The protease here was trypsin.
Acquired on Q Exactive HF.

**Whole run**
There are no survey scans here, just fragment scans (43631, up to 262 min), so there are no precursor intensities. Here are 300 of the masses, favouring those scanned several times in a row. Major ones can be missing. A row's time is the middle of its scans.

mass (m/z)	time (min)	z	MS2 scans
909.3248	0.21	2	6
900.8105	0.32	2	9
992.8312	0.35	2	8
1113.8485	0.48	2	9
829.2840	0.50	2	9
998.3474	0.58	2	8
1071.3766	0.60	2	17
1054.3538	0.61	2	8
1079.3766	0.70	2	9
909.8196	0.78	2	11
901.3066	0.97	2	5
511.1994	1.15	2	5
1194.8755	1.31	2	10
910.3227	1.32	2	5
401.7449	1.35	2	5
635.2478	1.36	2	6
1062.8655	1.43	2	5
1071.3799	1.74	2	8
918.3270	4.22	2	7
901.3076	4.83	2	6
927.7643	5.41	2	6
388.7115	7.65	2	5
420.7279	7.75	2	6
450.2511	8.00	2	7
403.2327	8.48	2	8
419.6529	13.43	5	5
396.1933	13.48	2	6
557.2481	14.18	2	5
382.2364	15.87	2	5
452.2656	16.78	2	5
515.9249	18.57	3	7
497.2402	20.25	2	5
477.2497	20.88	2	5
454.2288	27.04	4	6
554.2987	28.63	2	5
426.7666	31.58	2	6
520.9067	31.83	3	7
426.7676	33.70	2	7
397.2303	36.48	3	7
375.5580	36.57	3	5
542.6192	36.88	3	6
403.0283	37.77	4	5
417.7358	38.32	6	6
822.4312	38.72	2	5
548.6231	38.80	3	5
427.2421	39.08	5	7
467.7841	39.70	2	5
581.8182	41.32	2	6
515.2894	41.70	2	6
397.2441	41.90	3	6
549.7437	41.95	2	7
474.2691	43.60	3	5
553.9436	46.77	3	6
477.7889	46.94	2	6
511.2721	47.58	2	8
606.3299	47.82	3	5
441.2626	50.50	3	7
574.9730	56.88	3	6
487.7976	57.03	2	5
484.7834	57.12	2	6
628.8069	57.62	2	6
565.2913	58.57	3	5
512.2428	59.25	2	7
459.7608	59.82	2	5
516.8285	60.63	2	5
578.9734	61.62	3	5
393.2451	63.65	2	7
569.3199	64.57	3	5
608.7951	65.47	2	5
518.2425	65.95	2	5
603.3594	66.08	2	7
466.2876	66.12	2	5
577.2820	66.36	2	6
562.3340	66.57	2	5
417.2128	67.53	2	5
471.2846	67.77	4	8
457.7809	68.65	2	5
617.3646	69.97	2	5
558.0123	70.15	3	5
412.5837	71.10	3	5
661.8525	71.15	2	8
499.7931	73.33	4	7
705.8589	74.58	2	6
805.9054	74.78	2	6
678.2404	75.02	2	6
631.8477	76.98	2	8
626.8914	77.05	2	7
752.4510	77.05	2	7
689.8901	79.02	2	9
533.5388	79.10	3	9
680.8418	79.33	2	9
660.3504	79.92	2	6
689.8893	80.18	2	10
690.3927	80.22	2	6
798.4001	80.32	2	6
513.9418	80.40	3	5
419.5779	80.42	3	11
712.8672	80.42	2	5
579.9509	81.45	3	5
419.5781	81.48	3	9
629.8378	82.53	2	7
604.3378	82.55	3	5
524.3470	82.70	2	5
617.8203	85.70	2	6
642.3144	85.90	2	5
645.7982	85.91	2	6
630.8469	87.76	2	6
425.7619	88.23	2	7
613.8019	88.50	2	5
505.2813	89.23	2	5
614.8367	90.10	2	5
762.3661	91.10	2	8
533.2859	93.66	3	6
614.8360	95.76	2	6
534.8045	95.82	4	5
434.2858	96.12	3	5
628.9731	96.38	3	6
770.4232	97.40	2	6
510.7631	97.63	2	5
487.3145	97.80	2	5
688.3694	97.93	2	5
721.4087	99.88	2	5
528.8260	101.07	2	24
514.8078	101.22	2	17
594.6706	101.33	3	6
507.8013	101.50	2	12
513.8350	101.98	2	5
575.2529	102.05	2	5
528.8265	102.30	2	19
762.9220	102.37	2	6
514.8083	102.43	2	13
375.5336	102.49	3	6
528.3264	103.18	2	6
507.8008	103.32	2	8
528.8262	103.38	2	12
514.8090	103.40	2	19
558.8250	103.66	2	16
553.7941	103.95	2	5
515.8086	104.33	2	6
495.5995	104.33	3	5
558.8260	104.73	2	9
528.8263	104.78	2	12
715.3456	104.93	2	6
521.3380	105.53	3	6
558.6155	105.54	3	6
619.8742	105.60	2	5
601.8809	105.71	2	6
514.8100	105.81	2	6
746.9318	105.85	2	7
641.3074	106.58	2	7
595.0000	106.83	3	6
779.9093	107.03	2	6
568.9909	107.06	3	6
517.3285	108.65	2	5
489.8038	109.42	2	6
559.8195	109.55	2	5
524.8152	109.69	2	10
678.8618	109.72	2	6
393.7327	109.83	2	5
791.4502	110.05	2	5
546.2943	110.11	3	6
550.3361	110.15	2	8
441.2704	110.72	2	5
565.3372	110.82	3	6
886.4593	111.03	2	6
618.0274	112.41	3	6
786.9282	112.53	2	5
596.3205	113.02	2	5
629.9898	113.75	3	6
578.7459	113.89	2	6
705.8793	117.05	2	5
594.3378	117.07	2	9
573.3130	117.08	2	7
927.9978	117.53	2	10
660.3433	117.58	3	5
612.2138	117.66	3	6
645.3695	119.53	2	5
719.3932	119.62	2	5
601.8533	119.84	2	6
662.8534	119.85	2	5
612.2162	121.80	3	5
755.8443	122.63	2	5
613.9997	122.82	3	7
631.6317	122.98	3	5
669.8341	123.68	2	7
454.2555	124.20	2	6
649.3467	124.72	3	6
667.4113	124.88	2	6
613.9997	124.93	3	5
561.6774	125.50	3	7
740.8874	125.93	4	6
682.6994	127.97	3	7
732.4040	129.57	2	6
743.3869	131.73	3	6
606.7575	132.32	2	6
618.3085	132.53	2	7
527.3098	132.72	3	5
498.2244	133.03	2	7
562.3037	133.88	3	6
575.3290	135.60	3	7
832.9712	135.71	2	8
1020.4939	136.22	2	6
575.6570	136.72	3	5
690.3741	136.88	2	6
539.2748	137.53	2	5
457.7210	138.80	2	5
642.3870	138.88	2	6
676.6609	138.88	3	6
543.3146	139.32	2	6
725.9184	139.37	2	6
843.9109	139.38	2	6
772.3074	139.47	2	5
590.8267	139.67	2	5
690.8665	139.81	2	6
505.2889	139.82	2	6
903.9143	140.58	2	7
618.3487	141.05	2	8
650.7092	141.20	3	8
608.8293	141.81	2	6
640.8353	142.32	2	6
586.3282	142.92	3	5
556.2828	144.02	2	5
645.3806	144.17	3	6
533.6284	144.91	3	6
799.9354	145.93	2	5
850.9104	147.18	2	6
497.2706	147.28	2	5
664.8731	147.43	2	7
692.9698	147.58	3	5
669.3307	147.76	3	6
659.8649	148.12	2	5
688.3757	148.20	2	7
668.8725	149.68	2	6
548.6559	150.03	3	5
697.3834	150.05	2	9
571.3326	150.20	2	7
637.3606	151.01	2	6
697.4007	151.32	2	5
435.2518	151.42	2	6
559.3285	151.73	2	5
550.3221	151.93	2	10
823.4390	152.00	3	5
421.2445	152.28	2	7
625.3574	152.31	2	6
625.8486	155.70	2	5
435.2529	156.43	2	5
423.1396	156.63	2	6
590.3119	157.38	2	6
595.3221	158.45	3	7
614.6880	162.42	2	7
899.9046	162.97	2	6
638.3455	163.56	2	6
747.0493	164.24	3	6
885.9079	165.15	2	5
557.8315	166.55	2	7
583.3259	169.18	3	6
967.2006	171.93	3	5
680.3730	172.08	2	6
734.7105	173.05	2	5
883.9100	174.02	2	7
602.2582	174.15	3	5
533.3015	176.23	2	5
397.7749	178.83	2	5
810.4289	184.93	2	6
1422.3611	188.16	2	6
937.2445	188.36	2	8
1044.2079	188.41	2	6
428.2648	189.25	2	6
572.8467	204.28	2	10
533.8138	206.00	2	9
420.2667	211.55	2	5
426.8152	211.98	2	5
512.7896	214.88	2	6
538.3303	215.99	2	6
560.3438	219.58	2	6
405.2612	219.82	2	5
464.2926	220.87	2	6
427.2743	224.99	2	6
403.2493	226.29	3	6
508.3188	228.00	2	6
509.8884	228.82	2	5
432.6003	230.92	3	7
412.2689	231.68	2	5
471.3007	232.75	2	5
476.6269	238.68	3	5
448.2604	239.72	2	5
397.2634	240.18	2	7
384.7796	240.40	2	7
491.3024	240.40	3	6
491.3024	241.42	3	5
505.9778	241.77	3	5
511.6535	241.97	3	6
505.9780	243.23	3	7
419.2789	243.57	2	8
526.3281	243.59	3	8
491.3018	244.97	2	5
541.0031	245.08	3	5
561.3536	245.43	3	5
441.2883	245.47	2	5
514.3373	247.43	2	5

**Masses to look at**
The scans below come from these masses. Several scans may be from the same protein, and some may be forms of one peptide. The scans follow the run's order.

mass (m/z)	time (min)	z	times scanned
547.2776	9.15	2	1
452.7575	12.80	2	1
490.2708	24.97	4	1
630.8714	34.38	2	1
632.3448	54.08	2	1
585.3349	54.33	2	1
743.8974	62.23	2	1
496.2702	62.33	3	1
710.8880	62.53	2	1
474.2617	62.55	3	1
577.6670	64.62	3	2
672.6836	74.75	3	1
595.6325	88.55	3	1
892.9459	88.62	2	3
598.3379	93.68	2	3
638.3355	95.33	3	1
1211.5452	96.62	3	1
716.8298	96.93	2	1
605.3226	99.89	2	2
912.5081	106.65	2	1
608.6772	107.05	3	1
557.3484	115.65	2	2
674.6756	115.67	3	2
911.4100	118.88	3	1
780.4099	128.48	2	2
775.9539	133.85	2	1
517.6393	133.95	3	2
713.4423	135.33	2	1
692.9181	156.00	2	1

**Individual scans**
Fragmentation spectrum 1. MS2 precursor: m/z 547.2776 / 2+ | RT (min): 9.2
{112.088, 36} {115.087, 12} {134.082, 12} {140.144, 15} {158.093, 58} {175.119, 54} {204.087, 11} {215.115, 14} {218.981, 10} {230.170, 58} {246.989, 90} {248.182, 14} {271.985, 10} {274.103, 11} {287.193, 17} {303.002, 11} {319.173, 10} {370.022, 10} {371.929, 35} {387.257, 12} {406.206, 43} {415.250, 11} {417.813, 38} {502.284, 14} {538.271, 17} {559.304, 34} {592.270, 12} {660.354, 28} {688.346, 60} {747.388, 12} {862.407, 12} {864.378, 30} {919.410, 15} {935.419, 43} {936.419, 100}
Best candidate: (tmt)-GQSGESSGR
How sure: firm, 99%
Fragment annotation: imm(R-NH3) = 112.088 | y1-NH3 = 158.093 | y1 = 175.119 | y2-NH3 = 215.115 | tag ion = 230.170 | internal SGE = 274.103 | b1 = 287.193 | y3 = 319.173 | a2 = 387.257 | y4 = 406.206 | b2 = 415.250 | b3 = 502.284 | precursor-H2O^2+ = 538.271 | b4 = 559.304 | y6 = 592.270 | a5 = 660.354 | b5 = 688.346 | b7 = 862.407

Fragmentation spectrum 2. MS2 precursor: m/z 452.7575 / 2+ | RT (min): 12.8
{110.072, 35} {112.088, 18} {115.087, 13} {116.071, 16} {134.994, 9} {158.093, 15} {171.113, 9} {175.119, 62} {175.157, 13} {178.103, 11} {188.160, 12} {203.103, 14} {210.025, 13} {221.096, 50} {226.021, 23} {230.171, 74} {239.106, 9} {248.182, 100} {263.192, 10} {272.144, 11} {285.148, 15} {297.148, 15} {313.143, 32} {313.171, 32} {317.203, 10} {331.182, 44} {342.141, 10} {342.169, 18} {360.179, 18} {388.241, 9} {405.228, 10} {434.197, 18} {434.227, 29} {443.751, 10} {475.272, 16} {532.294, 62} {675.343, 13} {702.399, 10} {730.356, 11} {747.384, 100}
Best candidate: (tmt)-SASGPTR
How sure: good, 95%
Fragment annotation: imm(R-NH3) = 112.088 | y1-NH3 = 158.093 | y1 = 175.119 | tag ion = 230.171 | b1 = 317.203 | b2 = 388.241 | precursor-H2O^2+ = 443.751 | b3 = 475.272 | b4 = 532.294

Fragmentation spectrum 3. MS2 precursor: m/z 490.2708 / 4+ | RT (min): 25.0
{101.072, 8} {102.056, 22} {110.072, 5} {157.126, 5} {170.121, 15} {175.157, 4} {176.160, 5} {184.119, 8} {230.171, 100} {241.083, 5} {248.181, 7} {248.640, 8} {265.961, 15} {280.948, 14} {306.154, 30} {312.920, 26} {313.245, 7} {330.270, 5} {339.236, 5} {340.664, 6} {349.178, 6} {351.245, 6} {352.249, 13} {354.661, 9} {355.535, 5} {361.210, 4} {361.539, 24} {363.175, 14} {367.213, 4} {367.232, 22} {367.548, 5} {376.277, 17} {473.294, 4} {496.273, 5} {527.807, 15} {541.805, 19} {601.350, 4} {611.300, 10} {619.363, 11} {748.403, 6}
Best candidate: (tmt)-HEDNK(tmt)QEENK(tmt)
How sure: firm, 99%
Fragment annotation: imm(Q) = 101.072 | imm(E) = 102.056 | imm(H) = 110.072 | b1^2+ = 184.119 | tag ion = 230.171 | b2^2+ = 248.640 | b3^2+ = 306.154 | a1 = 339.236 | b4-NH3^2+ = 354.661 | b5^3+ = 361.539 | b4^2+ = 363.175 | b1 = 367.232 | y1 = 376.277 | y2-NH3 = 473.294 | b2 = 496.273 | b5^2+ = 541.805 | y3-H2O = 601.350 | b3 = 611.300 | y3 = 619.363 | y4 = 748.403

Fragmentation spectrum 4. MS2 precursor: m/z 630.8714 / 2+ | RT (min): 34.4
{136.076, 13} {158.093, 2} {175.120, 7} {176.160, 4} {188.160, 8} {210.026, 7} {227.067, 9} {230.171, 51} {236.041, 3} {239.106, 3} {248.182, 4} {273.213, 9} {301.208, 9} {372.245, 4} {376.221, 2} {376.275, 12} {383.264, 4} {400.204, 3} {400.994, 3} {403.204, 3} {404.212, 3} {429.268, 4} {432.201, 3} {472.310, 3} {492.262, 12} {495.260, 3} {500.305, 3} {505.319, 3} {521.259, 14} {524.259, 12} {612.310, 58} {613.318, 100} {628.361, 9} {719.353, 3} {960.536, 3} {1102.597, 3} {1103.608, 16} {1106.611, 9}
Best candidate: (tmt)-AAGAQQEK(tmt)
How sure: good, 90%
Fragment annotation: tag ion = 230.171 | a1 = 273.213 | b1 = 301.208 | b2 = 372.245 | y1 = 376.275 | b3 = 429.268 | a4 = 472.310 | b4 = 500.305 | y2 = 505.319 | b5 = 628.361 | y7 = 960.536

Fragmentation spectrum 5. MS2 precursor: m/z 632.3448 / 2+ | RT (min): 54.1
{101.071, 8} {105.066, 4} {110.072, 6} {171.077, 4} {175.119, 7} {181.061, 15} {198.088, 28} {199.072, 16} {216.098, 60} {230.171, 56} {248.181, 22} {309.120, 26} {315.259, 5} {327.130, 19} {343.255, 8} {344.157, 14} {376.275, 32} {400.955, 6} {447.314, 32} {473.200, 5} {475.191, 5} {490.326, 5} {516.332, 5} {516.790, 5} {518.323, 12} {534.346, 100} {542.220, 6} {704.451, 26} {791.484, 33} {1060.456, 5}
Best candidate: (ac)-SSQQSAVSAK(tmt)
How sure: firm, 99%
Fragment annotation: imm(Q) = 101.071 | internal SQ-H2O = 198.088 | b2-H2O = 199.072 | internal SQ = 216.098 | tag ion = 230.171 | b3-H2O = 327.130 | internal SQQ = 344.157 | y1 = 376.275 | y2 = 447.314 | b4 = 473.200 | y3-H2O = 516.332 | y3 = 534.346 | b5-H2O = 542.220 | y5 = 704.451 | y6 = 791.484

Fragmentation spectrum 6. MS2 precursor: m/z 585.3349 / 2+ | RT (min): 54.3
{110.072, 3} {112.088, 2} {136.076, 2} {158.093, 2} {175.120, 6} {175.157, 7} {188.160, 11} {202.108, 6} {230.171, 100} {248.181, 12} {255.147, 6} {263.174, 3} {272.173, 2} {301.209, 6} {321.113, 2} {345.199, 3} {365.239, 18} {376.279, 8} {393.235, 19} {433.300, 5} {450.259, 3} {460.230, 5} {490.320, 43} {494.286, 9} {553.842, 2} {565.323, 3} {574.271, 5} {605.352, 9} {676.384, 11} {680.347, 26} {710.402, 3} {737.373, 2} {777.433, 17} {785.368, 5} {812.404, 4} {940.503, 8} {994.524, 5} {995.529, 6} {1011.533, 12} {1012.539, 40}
Best candidate: (tmt)-YTADGGK(tmt)
How sure: firm, 99%
Fragment annotation: imm(Y) = 136.076 | tag ion = 230.171 | a1 = 365.239 | y1 = 376.279 | b1 = 393.235 | y2 = 433.300 | y3 = 490.320 | b2 = 494.286 | b3 = 565.323 | y4 = 605.352 | y5 = 676.384 | b4 = 680.347 | b5 = 737.373 | y6 = 777.433

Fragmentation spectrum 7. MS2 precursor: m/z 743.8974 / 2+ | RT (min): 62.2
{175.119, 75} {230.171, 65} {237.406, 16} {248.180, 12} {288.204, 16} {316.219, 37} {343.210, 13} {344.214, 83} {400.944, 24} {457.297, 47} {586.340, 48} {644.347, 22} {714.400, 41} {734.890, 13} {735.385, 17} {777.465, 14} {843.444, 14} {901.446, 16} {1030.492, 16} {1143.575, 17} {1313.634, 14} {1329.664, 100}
Best candidate: (tmt)-NLEQENQNLR
How sure: firm, 99%
Fragment annotation: y1 = 175.119 | tag ion = 230.171 | y2 = 288.204 | a1 = 316.219 | b1 = 344.214 | b2 = 457.297 | b3 = 586.340 | y5 = 644.347 | b4 = 714.400 | precursor-H2O^2+ = 734.890 | precursor-NH3^2+ = 735.385 | b5 = 843.444 | y7 = 901.446 | y8 = 1030.492 | y9 = 1143.575

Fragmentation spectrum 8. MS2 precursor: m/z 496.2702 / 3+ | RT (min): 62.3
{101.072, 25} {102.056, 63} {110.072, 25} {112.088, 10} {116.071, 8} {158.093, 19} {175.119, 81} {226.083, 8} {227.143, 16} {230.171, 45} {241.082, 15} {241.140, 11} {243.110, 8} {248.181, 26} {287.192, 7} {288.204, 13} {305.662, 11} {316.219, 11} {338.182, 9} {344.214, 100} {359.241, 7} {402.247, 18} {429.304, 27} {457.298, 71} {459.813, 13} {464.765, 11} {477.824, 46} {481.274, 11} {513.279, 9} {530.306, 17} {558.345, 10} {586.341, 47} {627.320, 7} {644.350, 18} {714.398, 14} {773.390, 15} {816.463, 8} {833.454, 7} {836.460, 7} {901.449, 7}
Same neutral mass as scan 7, at another charge and at about the same time. Recurring here: scan 7's b1, b2, b3, b4, y1, y2, y5 and y7.
Best candidate: (tmt)-NLEQENQNLR
How sure: firm, 99%
Fragment annotation: imm(Q) = 101.072 | imm(E) = 102.056 | imm(R-NH3) = 112.088 | y1-NH3 = 158.093 | y1 = 175.119 | tag ion = 230.171 | internal NQ = 243.110 | y2 = 288.204 | a1 = 316.219 | b1 = 344.214 | y3 = 402.247 | a2 = 429.304 | b2 = 457.298 | y4-NH3 = 513.279 | y4 = 530.306 | a3 = 558.345 | b3 = 586.341 | y5-NH3 = 627.320 | y5 = 644.350 | b4 = 714.398 | y6 = 773.390 | y7 = 901.449

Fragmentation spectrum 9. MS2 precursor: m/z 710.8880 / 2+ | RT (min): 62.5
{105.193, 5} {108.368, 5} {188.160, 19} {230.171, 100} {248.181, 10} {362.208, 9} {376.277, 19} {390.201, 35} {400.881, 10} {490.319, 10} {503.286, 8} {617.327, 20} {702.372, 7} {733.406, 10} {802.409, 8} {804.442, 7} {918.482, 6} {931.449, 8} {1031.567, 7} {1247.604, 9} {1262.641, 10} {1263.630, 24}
Best candidate: (tmt)-C(cam)LNANENK(tmt)
How sure: firm, 99%
Fragment annotation: tag ion = 230.171 | a1 = 362.208 | y1 = 376.277 | b1 = 390.201 | y2 = 490.319 | b2 = 503.286 | b3 = 617.327 | precursor-NH3^2+ = 702.372 | y4 = 733.406 | b5 = 802.409 | y5 = 804.442 | y6 = 918.482 | b6 = 931.449 | y7 = 1031.567

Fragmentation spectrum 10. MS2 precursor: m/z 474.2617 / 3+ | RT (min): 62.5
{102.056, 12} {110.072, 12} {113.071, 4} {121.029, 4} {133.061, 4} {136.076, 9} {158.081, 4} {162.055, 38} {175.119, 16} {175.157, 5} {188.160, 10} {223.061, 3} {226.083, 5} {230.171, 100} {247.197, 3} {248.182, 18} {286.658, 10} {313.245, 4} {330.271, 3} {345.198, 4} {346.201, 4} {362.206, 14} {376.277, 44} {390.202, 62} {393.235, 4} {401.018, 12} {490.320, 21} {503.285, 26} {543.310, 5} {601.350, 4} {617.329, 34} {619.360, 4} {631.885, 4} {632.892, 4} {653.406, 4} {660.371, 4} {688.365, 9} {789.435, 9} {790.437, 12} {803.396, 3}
Same neutral mass as scan 9, in a different charge state and at about the same time. Shared peaks include scan 9's b1, b2, b3, y1 and y2.
Best candidate: (tmt)-C(cam)LNANENK(tmt)
How sure: firm, 99%
Fragment annotation: imm(E) = 102.056 | tag ion = 230.171 | a1 = 362.206 | y1 = 376.277 | b1 = 390.202 | y2 = 490.320 | b2 = 503.285 | y3-H2O = 601.350 | b3 = 617.329 | y3 = 619.360 | a4 = 660.371 | b4 = 688.365

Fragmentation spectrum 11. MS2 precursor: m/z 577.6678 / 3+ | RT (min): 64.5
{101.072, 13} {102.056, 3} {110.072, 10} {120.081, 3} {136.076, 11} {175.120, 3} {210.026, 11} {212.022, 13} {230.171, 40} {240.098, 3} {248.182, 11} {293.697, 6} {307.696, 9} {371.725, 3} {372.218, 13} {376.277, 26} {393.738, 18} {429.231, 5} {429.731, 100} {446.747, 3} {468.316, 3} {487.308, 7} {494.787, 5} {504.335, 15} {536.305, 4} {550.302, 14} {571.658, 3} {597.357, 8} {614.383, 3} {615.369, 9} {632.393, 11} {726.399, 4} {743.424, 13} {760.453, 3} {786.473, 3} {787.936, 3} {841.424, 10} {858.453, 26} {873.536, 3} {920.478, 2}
Best candidate: (tmt)-RVEEDIQQQK(tmt)
How sure: firm, 99%
Fragment annotation: imm(Q) = 101.072 | imm(E) = 102.056 | tag ion = 230.171 | b3^2+ = 307.696 | b4^2+ = 372.218 | y1 = 376.277 | b5^2+ = 429.731 | b2-NH3 = 468.316 | y2-NH3 = 487.308 | y6^2+ = 494.787 | y2 = 504.335 | b7^2+ = 550.302 | precursor-H2O^3+ = 571.658 | b3-NH3 = 597.357 | b3 = 614.383 | y3-NH3 = 615.369 | y3 = 632.393 | b4-NH3 = 726.399 | b4 = 743.424 | y4 = 760.453 | b5-NH3 = 841.424 | b5 = 858.453 | y5 = 873.536

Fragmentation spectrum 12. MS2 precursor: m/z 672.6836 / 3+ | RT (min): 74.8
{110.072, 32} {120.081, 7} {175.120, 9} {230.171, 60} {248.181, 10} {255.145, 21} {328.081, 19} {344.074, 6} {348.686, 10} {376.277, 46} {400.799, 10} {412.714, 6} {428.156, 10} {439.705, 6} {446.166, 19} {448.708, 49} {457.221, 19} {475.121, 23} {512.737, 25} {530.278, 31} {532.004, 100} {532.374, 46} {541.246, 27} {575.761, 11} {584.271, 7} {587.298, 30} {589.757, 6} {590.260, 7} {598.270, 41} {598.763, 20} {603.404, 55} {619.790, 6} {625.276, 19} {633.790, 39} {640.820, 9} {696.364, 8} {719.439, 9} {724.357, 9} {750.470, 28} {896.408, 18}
Best candidate: (tmt)-GQDGHGDQGNAFAGVK(tmt)
How sure: firm, 99%
Fragment annotation: imm(H) = 110.072 | imm(F) = 120.081 | tag ion = 230.171 | y1 = 376.277 | b7-H2O^2+ = 439.705 | b7^2+ = 448.708 | b8^2+ = 512.737 | b3 = 530.278 | b9^2+ = 541.246 | b4 = 587.298 | b10-NH3^2+ = 589.757 | b10-NH3^2+ M+1 = 590.260 | b10^2+ = 598.270 | y4 = 603.404 | b11-NH3^2+ = 625.276 | b11^2+ = 633.790 | a5 = 696.364 | b5 = 724.357 | y5 = 750.470 | b7 = 896.408

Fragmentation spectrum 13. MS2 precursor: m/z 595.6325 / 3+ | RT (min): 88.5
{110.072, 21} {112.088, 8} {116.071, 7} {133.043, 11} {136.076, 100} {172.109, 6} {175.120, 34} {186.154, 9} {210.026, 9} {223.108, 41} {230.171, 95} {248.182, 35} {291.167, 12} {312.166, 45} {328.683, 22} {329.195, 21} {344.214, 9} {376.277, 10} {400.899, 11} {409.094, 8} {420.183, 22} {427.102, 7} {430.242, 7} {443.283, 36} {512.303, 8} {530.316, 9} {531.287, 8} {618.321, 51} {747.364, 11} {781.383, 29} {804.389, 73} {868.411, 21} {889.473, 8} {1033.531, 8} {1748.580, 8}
Best candidate: (tmt)-GGVSC(cam)GGLSYSTTPGR
How sure: firm, 99%
Fragment annotation: imm(R-NH3) = 112.088 | imm(C(cam)) = 133.043 | imm(Y) = 136.076 | y1 = 175.120 | tag ion = 230.171 | y3-NH3 = 312.166 | y3 = 329.195 | b2 = 344.214 | y4 = 430.242 | b3 = 443.283 | b4-H2O = 512.303 | b4 = 530.316 | y5 = 531.287 | y6 = 618.321 | b6 = 747.364 | y7 = 781.383 | b7 = 804.389 | y8 = 868.411

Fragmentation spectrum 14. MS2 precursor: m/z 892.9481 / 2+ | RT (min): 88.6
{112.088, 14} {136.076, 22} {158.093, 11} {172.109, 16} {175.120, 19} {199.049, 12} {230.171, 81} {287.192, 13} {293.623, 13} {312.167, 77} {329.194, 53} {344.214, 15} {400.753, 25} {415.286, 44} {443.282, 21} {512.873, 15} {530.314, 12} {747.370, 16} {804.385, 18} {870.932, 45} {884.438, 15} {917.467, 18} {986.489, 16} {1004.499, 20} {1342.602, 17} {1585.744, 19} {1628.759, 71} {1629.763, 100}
The same neutral mass as scan 13, at another charge and at about the same time. Recurring here: scan 13's b2, b3, b4, b6, b7, y1 and y3.
Best candidate: (tmt)-GGVSC(cam)GGLSYSTTPGR
How sure: firm, 99%
Fragment annotation: imm(R-NH3) = 112.088 | imm(Y) = 136.076 | y1-NH3 = 158.093 | y1 = 175.120 | tag ion = 230.171 | b1 = 287.192 | y3-NH3 = 312.167 | y3 = 329.194 | b2 = 344.214 | a3 = 415.286 | b3 = 443.282 | b4 = 530.314 | b6 = 747.370 | b7 = 804.385 | precursor-NH3^2+ = 884.438 | b8 = 917.467 | b9-H2O = 986.489 | b9 = 1004.499 | y13 = 1342.602

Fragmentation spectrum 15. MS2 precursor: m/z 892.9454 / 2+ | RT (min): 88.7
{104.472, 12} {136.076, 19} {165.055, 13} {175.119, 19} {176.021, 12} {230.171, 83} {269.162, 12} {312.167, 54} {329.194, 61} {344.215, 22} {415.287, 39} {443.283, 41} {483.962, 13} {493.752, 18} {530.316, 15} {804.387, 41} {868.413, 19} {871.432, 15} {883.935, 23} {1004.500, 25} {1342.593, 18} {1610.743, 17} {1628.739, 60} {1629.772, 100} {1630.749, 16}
The same neutral mass as scan 13, in a different charge state and at about the same time. The peaks in common include that scan's b2, b3, b4, b7, y1, y3 and y8.
Best candidate: (tmt)-GGVSC(cam)GGLSYSTTPGR
How sure: firm, 99%
Fragment annotation: imm(Y) = 136.076 | y1 = 175.119 | tag ion = 230.171 | y3-NH3 = 312.167 | y3 = 329.194 | b2 = 344.215 | a3 = 415.287 | b3 = 443.283 | b4 = 530.316 | b7 = 804.387 | y8 = 868.413 | precursor-H2O^2+ = 883.935 | b9 = 1004.500 | y13 = 1342.593 | b15 = 1610.743

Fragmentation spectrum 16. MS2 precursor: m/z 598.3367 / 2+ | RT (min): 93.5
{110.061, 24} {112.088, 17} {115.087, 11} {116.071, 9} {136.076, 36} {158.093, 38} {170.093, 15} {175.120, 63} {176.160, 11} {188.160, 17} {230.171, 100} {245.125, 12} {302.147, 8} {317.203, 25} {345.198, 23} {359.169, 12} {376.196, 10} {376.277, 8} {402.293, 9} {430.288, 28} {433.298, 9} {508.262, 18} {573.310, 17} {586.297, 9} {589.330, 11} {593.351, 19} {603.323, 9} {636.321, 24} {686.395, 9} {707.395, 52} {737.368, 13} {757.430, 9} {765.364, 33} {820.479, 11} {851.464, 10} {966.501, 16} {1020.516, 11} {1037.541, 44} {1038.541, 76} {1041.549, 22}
Best candidate: (tmt)-SLYNLGGSR
How sure: firm, 99%
Fragment annotation: imm(R-NH3) = 112.088 | imm(Y) = 136.076 | y1-NH3 = 158.093 | y1 = 175.120 | tag ion = 230.171 | y2-NH3 = 245.125 | y3-NH3 = 302.147 | b1 = 317.203 | y4-NH3 = 359.169 | y4 = 376.196 | a2 = 402.293 | b2 = 430.288 | y6-NH3 = 586.297 | precursor-H2O^2+ = 589.330 | b3 = 593.351 | y6 = 603.323 | b4 = 707.395 | b5 = 820.479

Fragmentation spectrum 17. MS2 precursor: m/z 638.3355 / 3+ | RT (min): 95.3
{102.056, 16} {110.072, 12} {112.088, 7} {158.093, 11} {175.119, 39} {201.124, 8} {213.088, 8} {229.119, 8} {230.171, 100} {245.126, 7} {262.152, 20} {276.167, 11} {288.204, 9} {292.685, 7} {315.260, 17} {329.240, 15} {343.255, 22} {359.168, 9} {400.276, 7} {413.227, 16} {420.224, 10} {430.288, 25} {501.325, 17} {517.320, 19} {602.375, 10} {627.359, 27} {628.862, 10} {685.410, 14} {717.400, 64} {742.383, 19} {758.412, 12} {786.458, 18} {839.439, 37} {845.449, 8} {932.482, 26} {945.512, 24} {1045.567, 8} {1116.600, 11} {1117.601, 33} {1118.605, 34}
Best candidate: (tmt)-VTATDLDEPDTLHTR
How sure: firm, 99%
Fragment annotation: imm(E) = 102.056 | imm(H) = 110.072 | imm(R-NH3) = 112.088 | y1-NH3 = 158.093 | y1 = 175.119 | internal DL-CO = 201.124 | internal PD = 213.088 | internal DL = 229.119 | tag ion = 230.171 | y2 = 276.167 | b1 = 329.240 | y3 = 413.227 | y7^2+ = 420.224 | b2 = 430.288 | b3 = 501.325 | b4 = 602.375 | y5 = 627.359 | b5 = 717.400 | y6 = 742.383 | y7 = 839.439 | b7 = 945.512
Likely co-fragmented peptide: (tmt)-LSSPATLNSR, charge 2, m/z 637.87; its peaks: y2 = 262.152 | b3 = 517.320 | b5 = 685.410 | b6 = 786.458 | y8 = 845.449 | y9 = 932.482

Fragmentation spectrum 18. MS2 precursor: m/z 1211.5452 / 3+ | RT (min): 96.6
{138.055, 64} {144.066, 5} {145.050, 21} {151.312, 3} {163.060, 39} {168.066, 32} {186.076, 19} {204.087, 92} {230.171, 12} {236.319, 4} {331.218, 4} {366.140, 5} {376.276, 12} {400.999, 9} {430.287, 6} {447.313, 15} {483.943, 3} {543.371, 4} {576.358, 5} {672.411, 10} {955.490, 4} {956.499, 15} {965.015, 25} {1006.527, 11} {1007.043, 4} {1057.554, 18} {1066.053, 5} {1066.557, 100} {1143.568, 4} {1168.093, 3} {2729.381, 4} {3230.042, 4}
Best candidate: (tmt)-TVLEN(HexNAc2Hex8)STSYEEAK(tmt) as its M+1 isotope
How sure: good, 90%
Fragment annotation: oxonium HexNAc fragment = 138.055 | oxonium HexNAc fragment = 144.066 | oxonium HexNAc-2H2O = 168.066 | oxonium HexNAc-H2O = 186.076 | oxonium HexNAc = 204.087 | tag ion = 230.171 | b1 = 331.218 | oxonium HexHexNAc = 366.140 | y1 = 376.276 | b2 = 430.287 | y2 = 447.313 | b3 = 543.371 | y3 = 576.358 | b4 = 672.411 | y6 = 955.490 | y6 M+1 = 956.499 | Y0^2+ = 965.015 | Y1^2+ = 1066.557 | y8 = 1143.568 | Y2^2+ = 1168.093

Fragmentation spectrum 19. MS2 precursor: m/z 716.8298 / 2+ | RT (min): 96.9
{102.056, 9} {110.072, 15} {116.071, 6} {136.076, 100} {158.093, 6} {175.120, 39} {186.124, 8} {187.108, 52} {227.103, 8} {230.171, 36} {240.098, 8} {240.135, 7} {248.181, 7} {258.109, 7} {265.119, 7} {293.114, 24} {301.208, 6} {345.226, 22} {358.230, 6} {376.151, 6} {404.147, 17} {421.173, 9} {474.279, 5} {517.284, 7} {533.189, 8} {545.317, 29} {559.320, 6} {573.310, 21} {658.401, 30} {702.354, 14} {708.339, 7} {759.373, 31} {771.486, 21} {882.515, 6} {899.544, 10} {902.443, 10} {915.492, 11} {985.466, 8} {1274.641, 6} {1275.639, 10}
Best candidate: (tmt)-DLDEGPEC(cam)TPA
How sure: firm, 99%
Fragment annotation: imm(E) = 102.056 | y2 = 187.108 | tag ion = 230.171 | a3 = 545.317 | b3 = 573.310 | b4 = 702.354 | b5 = 759.373 | b7 = 985.466

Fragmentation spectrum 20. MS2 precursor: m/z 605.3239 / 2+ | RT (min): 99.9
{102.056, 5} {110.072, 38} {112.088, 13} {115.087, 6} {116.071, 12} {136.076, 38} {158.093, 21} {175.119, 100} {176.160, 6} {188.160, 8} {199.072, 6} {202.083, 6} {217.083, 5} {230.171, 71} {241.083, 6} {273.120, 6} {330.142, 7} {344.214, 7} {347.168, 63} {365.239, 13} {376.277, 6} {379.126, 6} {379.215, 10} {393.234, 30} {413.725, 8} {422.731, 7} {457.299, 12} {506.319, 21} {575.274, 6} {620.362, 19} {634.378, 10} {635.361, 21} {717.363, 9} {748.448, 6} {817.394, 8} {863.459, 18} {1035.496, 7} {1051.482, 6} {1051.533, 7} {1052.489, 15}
Best candidate: (tmt)-YIELDGDR
How sure: firm, 99%
Fragment annotation: imm(E) = 102.056 | imm(R-NH3) = 112.088 | imm(Y) = 136.076 | y1-NH3 = 158.093 | y1 = 175.119 | tag ion = 230.171 | y2-NH3 = 273.120 | y3-NH3 = 330.142 | y3 = 347.168 | a1 = 365.239 | b1 = 393.234 | b2 = 506.319 | y5 = 575.274 | b3 = 635.361 | b4 = 748.448

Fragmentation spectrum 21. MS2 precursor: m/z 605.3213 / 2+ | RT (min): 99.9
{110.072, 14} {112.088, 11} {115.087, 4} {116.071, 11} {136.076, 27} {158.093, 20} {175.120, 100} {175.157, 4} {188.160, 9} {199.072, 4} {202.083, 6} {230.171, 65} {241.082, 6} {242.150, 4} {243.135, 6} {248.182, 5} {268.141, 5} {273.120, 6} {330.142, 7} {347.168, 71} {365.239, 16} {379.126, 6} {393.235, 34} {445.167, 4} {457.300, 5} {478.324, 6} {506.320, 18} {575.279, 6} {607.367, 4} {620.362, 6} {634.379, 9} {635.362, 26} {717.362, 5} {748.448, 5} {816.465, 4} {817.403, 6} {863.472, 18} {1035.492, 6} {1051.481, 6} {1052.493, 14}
The same precursor as scan 20 and at about the same time. The peaks in common include that scan's b1, b2, b3, b4, y1, y3 and y5.
Best candidate: (tmt)-YIELDGDR
How sure: firm, 99%
Fragment annotation: imm(R-NH3) = 112.088 | imm(Y) = 136.076 | y1-NH3 = 158.093 | y1 = 175.120 | tag ion = 230.171 | internal IE = 243.135 | y2-NH3 = 273.120 | y3-NH3 = 330.142 | y3 = 347.168 | a1 = 365.239 | b1 = 393.235 | y4-NH3 = 445.167 | a2 = 478.324 | b2 = 506.320 | y5 = 575.279 | a3 = 607.367 | b3 = 635.362 | b4 = 748.448 | y7 = 817.403 | b5 = 863.472

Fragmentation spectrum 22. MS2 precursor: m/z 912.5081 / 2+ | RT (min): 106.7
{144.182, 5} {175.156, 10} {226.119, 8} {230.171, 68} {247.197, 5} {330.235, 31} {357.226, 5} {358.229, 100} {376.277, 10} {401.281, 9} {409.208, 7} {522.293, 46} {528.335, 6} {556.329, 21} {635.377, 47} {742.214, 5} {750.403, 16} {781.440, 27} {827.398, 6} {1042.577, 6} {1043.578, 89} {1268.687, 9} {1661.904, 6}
Best candidate: (tmt)-QPTPQPPVDC(cam)VK(tmt)
How sure: firm, 99%
Fragment annotation: internal PQ = 226.119 | tag ion = 230.171 | a1 = 330.235 | b1 = 358.229 | y1 = 376.277 | internal PPVD = 409.208 | y7^2+ = 522.293 | a3 = 528.335 | b3 = 556.329 | y3 = 635.377 | y4 = 750.403 | b5 = 781.440 | y7 = 1043.578 | y9 = 1268.687

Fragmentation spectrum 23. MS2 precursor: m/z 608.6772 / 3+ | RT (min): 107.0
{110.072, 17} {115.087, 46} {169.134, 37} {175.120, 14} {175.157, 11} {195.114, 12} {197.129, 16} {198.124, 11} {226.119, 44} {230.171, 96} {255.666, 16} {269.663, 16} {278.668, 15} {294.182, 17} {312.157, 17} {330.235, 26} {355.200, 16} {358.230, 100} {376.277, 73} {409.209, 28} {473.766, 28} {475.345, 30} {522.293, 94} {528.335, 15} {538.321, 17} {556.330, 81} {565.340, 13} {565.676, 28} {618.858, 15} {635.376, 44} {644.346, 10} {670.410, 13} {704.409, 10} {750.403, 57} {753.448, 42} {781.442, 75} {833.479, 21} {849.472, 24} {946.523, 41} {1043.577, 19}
The same neutral mass as scan 22, in a different charge state and at about the same time. Shared peaks include that scan's b1, b3, b5, y1, y3, y4, y7 and y7^2+.
Best candidate: (tmt)-QPTPQPPVDC(cam)VK(tmt)
How sure: firm, 99%
Fragment annotation: internal PV-CO = 169.134 | internal PP = 195.114 | internal PV = 197.129 | internal PQ-CO = 198.124 | internal PQ = 226.119 | tag ion = 230.171 | internal PPV = 294.182 | internal PVD = 312.157 | a1 = 330.235 | b1 = 358.230 | y1 = 376.277 | internal PPVD = 409.209 | y6^2+ = 473.766 | y2 = 475.345 | y7^2+ = 522.293 | a3 = 528.335 | b3-H2O = 538.321 | b3 = 556.330 | y3 = 635.376 | y4 = 750.403 | a5 = 753.448 | b5 = 781.442 | y5 = 849.472 | y6 = 946.523 | y7 = 1043.577

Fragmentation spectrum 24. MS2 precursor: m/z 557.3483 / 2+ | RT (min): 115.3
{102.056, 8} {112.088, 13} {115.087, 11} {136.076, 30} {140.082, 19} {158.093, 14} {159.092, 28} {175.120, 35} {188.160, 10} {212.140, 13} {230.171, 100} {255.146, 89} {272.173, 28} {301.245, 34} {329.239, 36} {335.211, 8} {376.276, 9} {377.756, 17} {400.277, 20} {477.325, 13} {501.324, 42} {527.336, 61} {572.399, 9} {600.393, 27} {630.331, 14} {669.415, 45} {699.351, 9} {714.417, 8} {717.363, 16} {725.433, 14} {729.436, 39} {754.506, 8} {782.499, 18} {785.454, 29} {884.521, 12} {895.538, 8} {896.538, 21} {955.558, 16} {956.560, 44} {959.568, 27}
Best candidate: (tmt)-ATVVEIPR
How sure: good, 90%
Alternative assignments: (tmt)-AVTVEIPR [speculative, 5%]
Fragment annotation, assuming the first: imm(E) = 102.056 | imm(R-NH3) = 112.088 | y1-NH3 = 158.093 | y1 = 175.120 | tag ion = 230.171 | y2-NH3 = 255.146 | y2 = 272.173 | b3 = 501.324 | a4 = 572.399 | b4 = 600.393 | b5 = 729.436

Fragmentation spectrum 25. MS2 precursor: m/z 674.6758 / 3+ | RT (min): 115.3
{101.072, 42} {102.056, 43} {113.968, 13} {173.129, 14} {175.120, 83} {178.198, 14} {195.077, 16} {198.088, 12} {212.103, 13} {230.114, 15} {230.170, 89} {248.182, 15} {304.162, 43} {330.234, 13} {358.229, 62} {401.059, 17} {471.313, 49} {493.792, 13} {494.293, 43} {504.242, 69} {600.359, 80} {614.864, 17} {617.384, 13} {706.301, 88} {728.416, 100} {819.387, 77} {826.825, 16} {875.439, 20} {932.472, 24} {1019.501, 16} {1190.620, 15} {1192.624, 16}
Best candidate: (tmt)-QIEQM(ox)QSLISDAEER
How sure: firm, 99%
Fragment annotation: imm(Q) = 101.072 | imm(E) = 102.056 | y1 = 175.120 | tag ion = 230.170 | y2 = 304.162 | a1 = 330.234 | b1 = 358.229 | b2 = 471.313 | y4 = 504.242 | b3 = 600.359 | y6 = 706.301 | b4 = 728.416 | y7 = 819.387 | y8 = 932.472 | y9 = 1019.501

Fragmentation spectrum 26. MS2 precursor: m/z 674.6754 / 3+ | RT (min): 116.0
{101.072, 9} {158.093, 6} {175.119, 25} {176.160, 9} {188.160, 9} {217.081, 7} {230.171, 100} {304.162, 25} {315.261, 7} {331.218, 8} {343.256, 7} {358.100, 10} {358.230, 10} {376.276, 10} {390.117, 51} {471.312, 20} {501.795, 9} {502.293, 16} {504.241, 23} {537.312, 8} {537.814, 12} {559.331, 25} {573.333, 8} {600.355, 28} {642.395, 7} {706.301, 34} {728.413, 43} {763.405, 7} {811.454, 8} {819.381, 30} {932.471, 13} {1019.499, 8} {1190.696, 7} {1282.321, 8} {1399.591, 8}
The same precursor as scan 25. Shared peaks include scan 25's b4, y1, y2, y4, y6, y7, y8 and y9.
Best candidate: (tmt)-QIEQM(ox)QSLISDAEER
How sure: firm, 99%
Fragment annotation: imm(Q) = 101.072 | y1-NH3 = 158.093 | y1 = 175.119 | tag ion = 230.171 | y2 = 304.162 | b1 = 358.230 | b2 = 471.312 | y4 = 504.241 | b3 = 600.355 | y6 = 706.301 | b4 = 728.413 | b5-CH4SO = 811.454 | y7 = 819.381 | y8 = 932.471 | y9 = 1019.499

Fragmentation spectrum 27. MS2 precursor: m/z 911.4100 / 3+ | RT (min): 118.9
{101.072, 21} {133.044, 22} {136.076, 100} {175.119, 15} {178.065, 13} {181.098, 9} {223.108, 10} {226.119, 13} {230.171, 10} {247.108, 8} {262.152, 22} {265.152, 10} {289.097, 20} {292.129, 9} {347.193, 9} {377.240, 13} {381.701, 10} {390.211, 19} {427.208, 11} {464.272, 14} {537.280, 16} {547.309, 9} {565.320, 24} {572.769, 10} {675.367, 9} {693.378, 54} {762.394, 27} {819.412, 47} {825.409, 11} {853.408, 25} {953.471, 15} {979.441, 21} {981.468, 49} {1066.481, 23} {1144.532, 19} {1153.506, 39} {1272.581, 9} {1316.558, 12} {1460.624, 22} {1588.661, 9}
Best candidate: (tmt)-FSTQC(cam)QYQGSYSSC(cam)GPQFQSR
How sure: firm, 99%
Fragment annotation: imm(Q) = 101.072 | imm(C(cam)) = 133.044 | imm(Y) = 136.076 | y1 = 175.119 | internal PQ = 226.119 | tag ion = 230.171 | y2 = 262.152 | internal QC(cam) = 289.097 | internal QY = 292.129 | b1 = 377.240 | y6^2+ = 381.701 | y3 = 390.211 | b2 = 464.272 | y4 = 537.280 | b3-H2O = 547.309 | b3 = 565.320 | b4-H2O = 675.367 | b4 = 693.378 | y6 = 762.394 | y7 = 819.412 | a5 = 825.409 | b5 = 853.408 | a6 = 953.471 | y8 = 979.441 | b6 = 981.468 | y9 = 1066.481 | b7 = 1144.532 | y10 = 1153.506 | b8 = 1272.581 | y11 = 1316.558 | y13 = 1460.624

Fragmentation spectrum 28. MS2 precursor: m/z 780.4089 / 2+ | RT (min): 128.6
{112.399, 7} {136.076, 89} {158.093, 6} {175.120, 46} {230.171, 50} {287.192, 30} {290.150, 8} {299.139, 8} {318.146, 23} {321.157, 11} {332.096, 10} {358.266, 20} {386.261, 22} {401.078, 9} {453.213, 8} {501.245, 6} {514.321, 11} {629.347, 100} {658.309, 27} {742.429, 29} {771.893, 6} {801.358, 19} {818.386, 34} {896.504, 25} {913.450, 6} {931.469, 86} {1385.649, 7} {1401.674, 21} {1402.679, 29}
Best candidate: (tmt)-GVQDLPGYYYR
How sure: firm, 99%
Fragment annotation: imm(Y) = 136.076 | y1-NH3 = 158.093 | y1 = 175.120 | tag ion = 230.171 | b1 = 287.192 | internal PGY = 318.146 | y2-NH3 = 321.157 | a2 = 358.266 | b2 = 386.261 | y3 = 501.245 | b3 = 514.321 | b4 = 629.347 | b5 = 742.429 | precursor-NH3^2+ = 771.893 | y6-NH3 = 801.358 | y6 = 818.386 | b7 = 896.504 | y7 = 931.469

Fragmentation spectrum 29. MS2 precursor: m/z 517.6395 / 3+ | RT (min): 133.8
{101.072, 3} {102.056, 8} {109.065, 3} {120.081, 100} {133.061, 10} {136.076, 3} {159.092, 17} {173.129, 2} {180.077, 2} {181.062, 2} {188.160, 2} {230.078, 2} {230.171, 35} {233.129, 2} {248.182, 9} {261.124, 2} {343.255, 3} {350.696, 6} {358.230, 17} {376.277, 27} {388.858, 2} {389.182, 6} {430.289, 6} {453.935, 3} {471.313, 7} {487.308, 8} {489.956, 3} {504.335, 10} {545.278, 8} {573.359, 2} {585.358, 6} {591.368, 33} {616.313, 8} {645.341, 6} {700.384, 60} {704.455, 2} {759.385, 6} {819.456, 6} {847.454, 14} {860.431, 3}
Best candidate: (tmt)-QINDFISQK(tmt)
How sure: firm, 99%
Fragment annotation: imm(Q) = 101.072 | imm(F) = 120.081 | internal ND = 230.078 | tag ion = 230.171 | b1 = 358.230 | y1 = 376.277 | b2 = 471.313 | y2-NH3 = 487.308 | y2 = 504.335 | y3-H2O = 573.359 | b3 = 585.358 | y3 = 591.368 | b4 = 700.384 | y4 = 704.455 | a5 = 819.456 | b5 = 847.454

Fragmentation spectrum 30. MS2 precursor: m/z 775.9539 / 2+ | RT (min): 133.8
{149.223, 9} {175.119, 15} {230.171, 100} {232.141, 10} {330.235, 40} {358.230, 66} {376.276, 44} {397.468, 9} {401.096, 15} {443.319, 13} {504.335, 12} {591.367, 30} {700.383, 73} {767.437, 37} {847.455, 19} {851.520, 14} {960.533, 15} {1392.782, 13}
Same neutral mass as scan 29, in a different charge state and at about the same time. Recurring here: scan 29's b1, b4, b5, y1, y2 and y3.
Best candidate: (tmt)-QINDFISQK(tmt)
How sure: firm, 99%
Fragment annotation: tag ion = 230.171 | a1 = 330.235 | b1 = 358.230 | y1 = 376.276 | a2 = 443.319 | y2 = 504.335 | y3 = 591.367 | b4 = 700.383 | precursor-NH3^2+ = 767.437 | b5 = 847.455 | y5 = 851.520 | b6 = 960.533

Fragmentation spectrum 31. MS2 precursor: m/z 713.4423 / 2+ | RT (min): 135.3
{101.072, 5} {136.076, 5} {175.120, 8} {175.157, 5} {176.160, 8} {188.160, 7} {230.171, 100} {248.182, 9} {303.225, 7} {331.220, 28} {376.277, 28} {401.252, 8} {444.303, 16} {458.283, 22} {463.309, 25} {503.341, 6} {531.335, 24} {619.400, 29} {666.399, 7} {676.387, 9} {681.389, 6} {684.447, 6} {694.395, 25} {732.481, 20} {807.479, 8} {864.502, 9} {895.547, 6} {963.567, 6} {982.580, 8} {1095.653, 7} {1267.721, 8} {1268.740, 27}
Best candidate: (tmt)-TLSYIGVSK(tmt)
How sure: firm, 99%
Fragment annotation: imm(Y) = 136.076 | tag ion = 230.171 | a1 = 303.225 | b1 = 331.220 | y1 = 376.277 | b2 = 444.303 | y2 = 463.309 | a3 = 503.341 | b3 = 531.335 | y4 = 619.400 | a4 = 666.399 | b4-H2O = 676.387 | b4 = 694.395 | y5 = 732.481 | b5 = 807.479 | b6 = 864.502 | y6 = 895.547 | b7 = 963.567 | y7 = 982.580 | y8 = 1095.653

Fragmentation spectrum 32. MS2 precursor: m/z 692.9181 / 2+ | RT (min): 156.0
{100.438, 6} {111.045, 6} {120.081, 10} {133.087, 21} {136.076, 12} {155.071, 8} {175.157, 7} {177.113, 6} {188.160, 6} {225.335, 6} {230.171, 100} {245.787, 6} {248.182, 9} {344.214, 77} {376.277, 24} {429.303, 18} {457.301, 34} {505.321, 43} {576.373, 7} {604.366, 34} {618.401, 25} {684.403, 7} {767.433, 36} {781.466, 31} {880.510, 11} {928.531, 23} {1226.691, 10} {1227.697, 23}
Best candidate: (tmt)-NLFYIEK(tmt)
How sure: firm, 99%
Fragment annotation: imm(F) = 120.081 | imm(Y) = 136.076 | tag ion = 230.171 | b1 = 344.214 | y1 = 376.277 | a2 = 429.303 | b2 = 457.301 | y2 = 505.321 | a3 = 576.373 | b3 = 604.366 | y3 = 618.401 | precursor-NH3^2+ = 684.403 | b4 = 767.433 | y4 = 781.466 | b5 = 880.510 | y5 = 928.531

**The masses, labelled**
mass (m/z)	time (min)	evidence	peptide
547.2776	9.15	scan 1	(tmt)-GQSGESSGR
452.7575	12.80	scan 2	(tmt)-SASGPTR
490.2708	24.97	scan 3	(tmt)-HEDNK(tmt)QEENK(tmt)
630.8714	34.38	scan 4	(tmt)-AAGAQQEK(tmt)
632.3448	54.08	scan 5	(ac)-SSQQSAVSAK(tmt)
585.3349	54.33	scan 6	(tmt)-YTADGGK(tmt)
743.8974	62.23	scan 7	(tmt)-NLEQENQNLR
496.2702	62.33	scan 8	(tmt)-NLEQENQNLR
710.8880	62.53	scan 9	(tmt)-C(cam)LNANENK(tmt)
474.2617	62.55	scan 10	(tmt)-C(cam)LNANENK(tmt)
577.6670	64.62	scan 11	(tmt)-RVEEDIQQQK(tmt)
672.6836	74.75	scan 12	(tmt)-GQDGHGDQGNAFAGVK(tmt)
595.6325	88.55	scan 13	(tmt)-GGVSC(cam)GGLSYSTTPGR
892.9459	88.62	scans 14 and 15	(tmt)-GGVSC(cam)GGLSYSTTPGR
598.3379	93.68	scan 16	(tmt)-SLYNLGGSR
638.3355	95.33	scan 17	(tmt)-VTATDLDEPDTLHTR
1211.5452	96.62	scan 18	(tmt)-TVLEN(HexNAc2Hex8)STSYEEAK(tmt) as its M+1 isotope
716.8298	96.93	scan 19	(tmt)-DLDEGPEC(cam)TPA
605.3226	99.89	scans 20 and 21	(tmt)-YIELDGDR
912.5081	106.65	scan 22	(tmt)-QPTPQPPVDC(cam)VK(tmt)
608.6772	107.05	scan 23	(tmt)-QPTPQPPVDC(cam)VK(tmt)
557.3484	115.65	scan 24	(tmt)-ATVVEIPR
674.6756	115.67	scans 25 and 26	(tmt)-QIEQM(ox)QSLISDAEER
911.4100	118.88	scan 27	(tmt)-FSTQC(cam)QYQGSYSSC(cam)GPQFQSR
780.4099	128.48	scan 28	(tmt)-GVQDLPGYYYR
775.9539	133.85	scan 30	(tmt)-QINDFISQK(tmt)
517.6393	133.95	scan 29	(tmt)-QINDFISQK(tmt)
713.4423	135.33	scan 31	(tmt)-TLSYIGVSK(tmt)
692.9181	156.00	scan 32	(tmt)-NLFYIEK(tmt)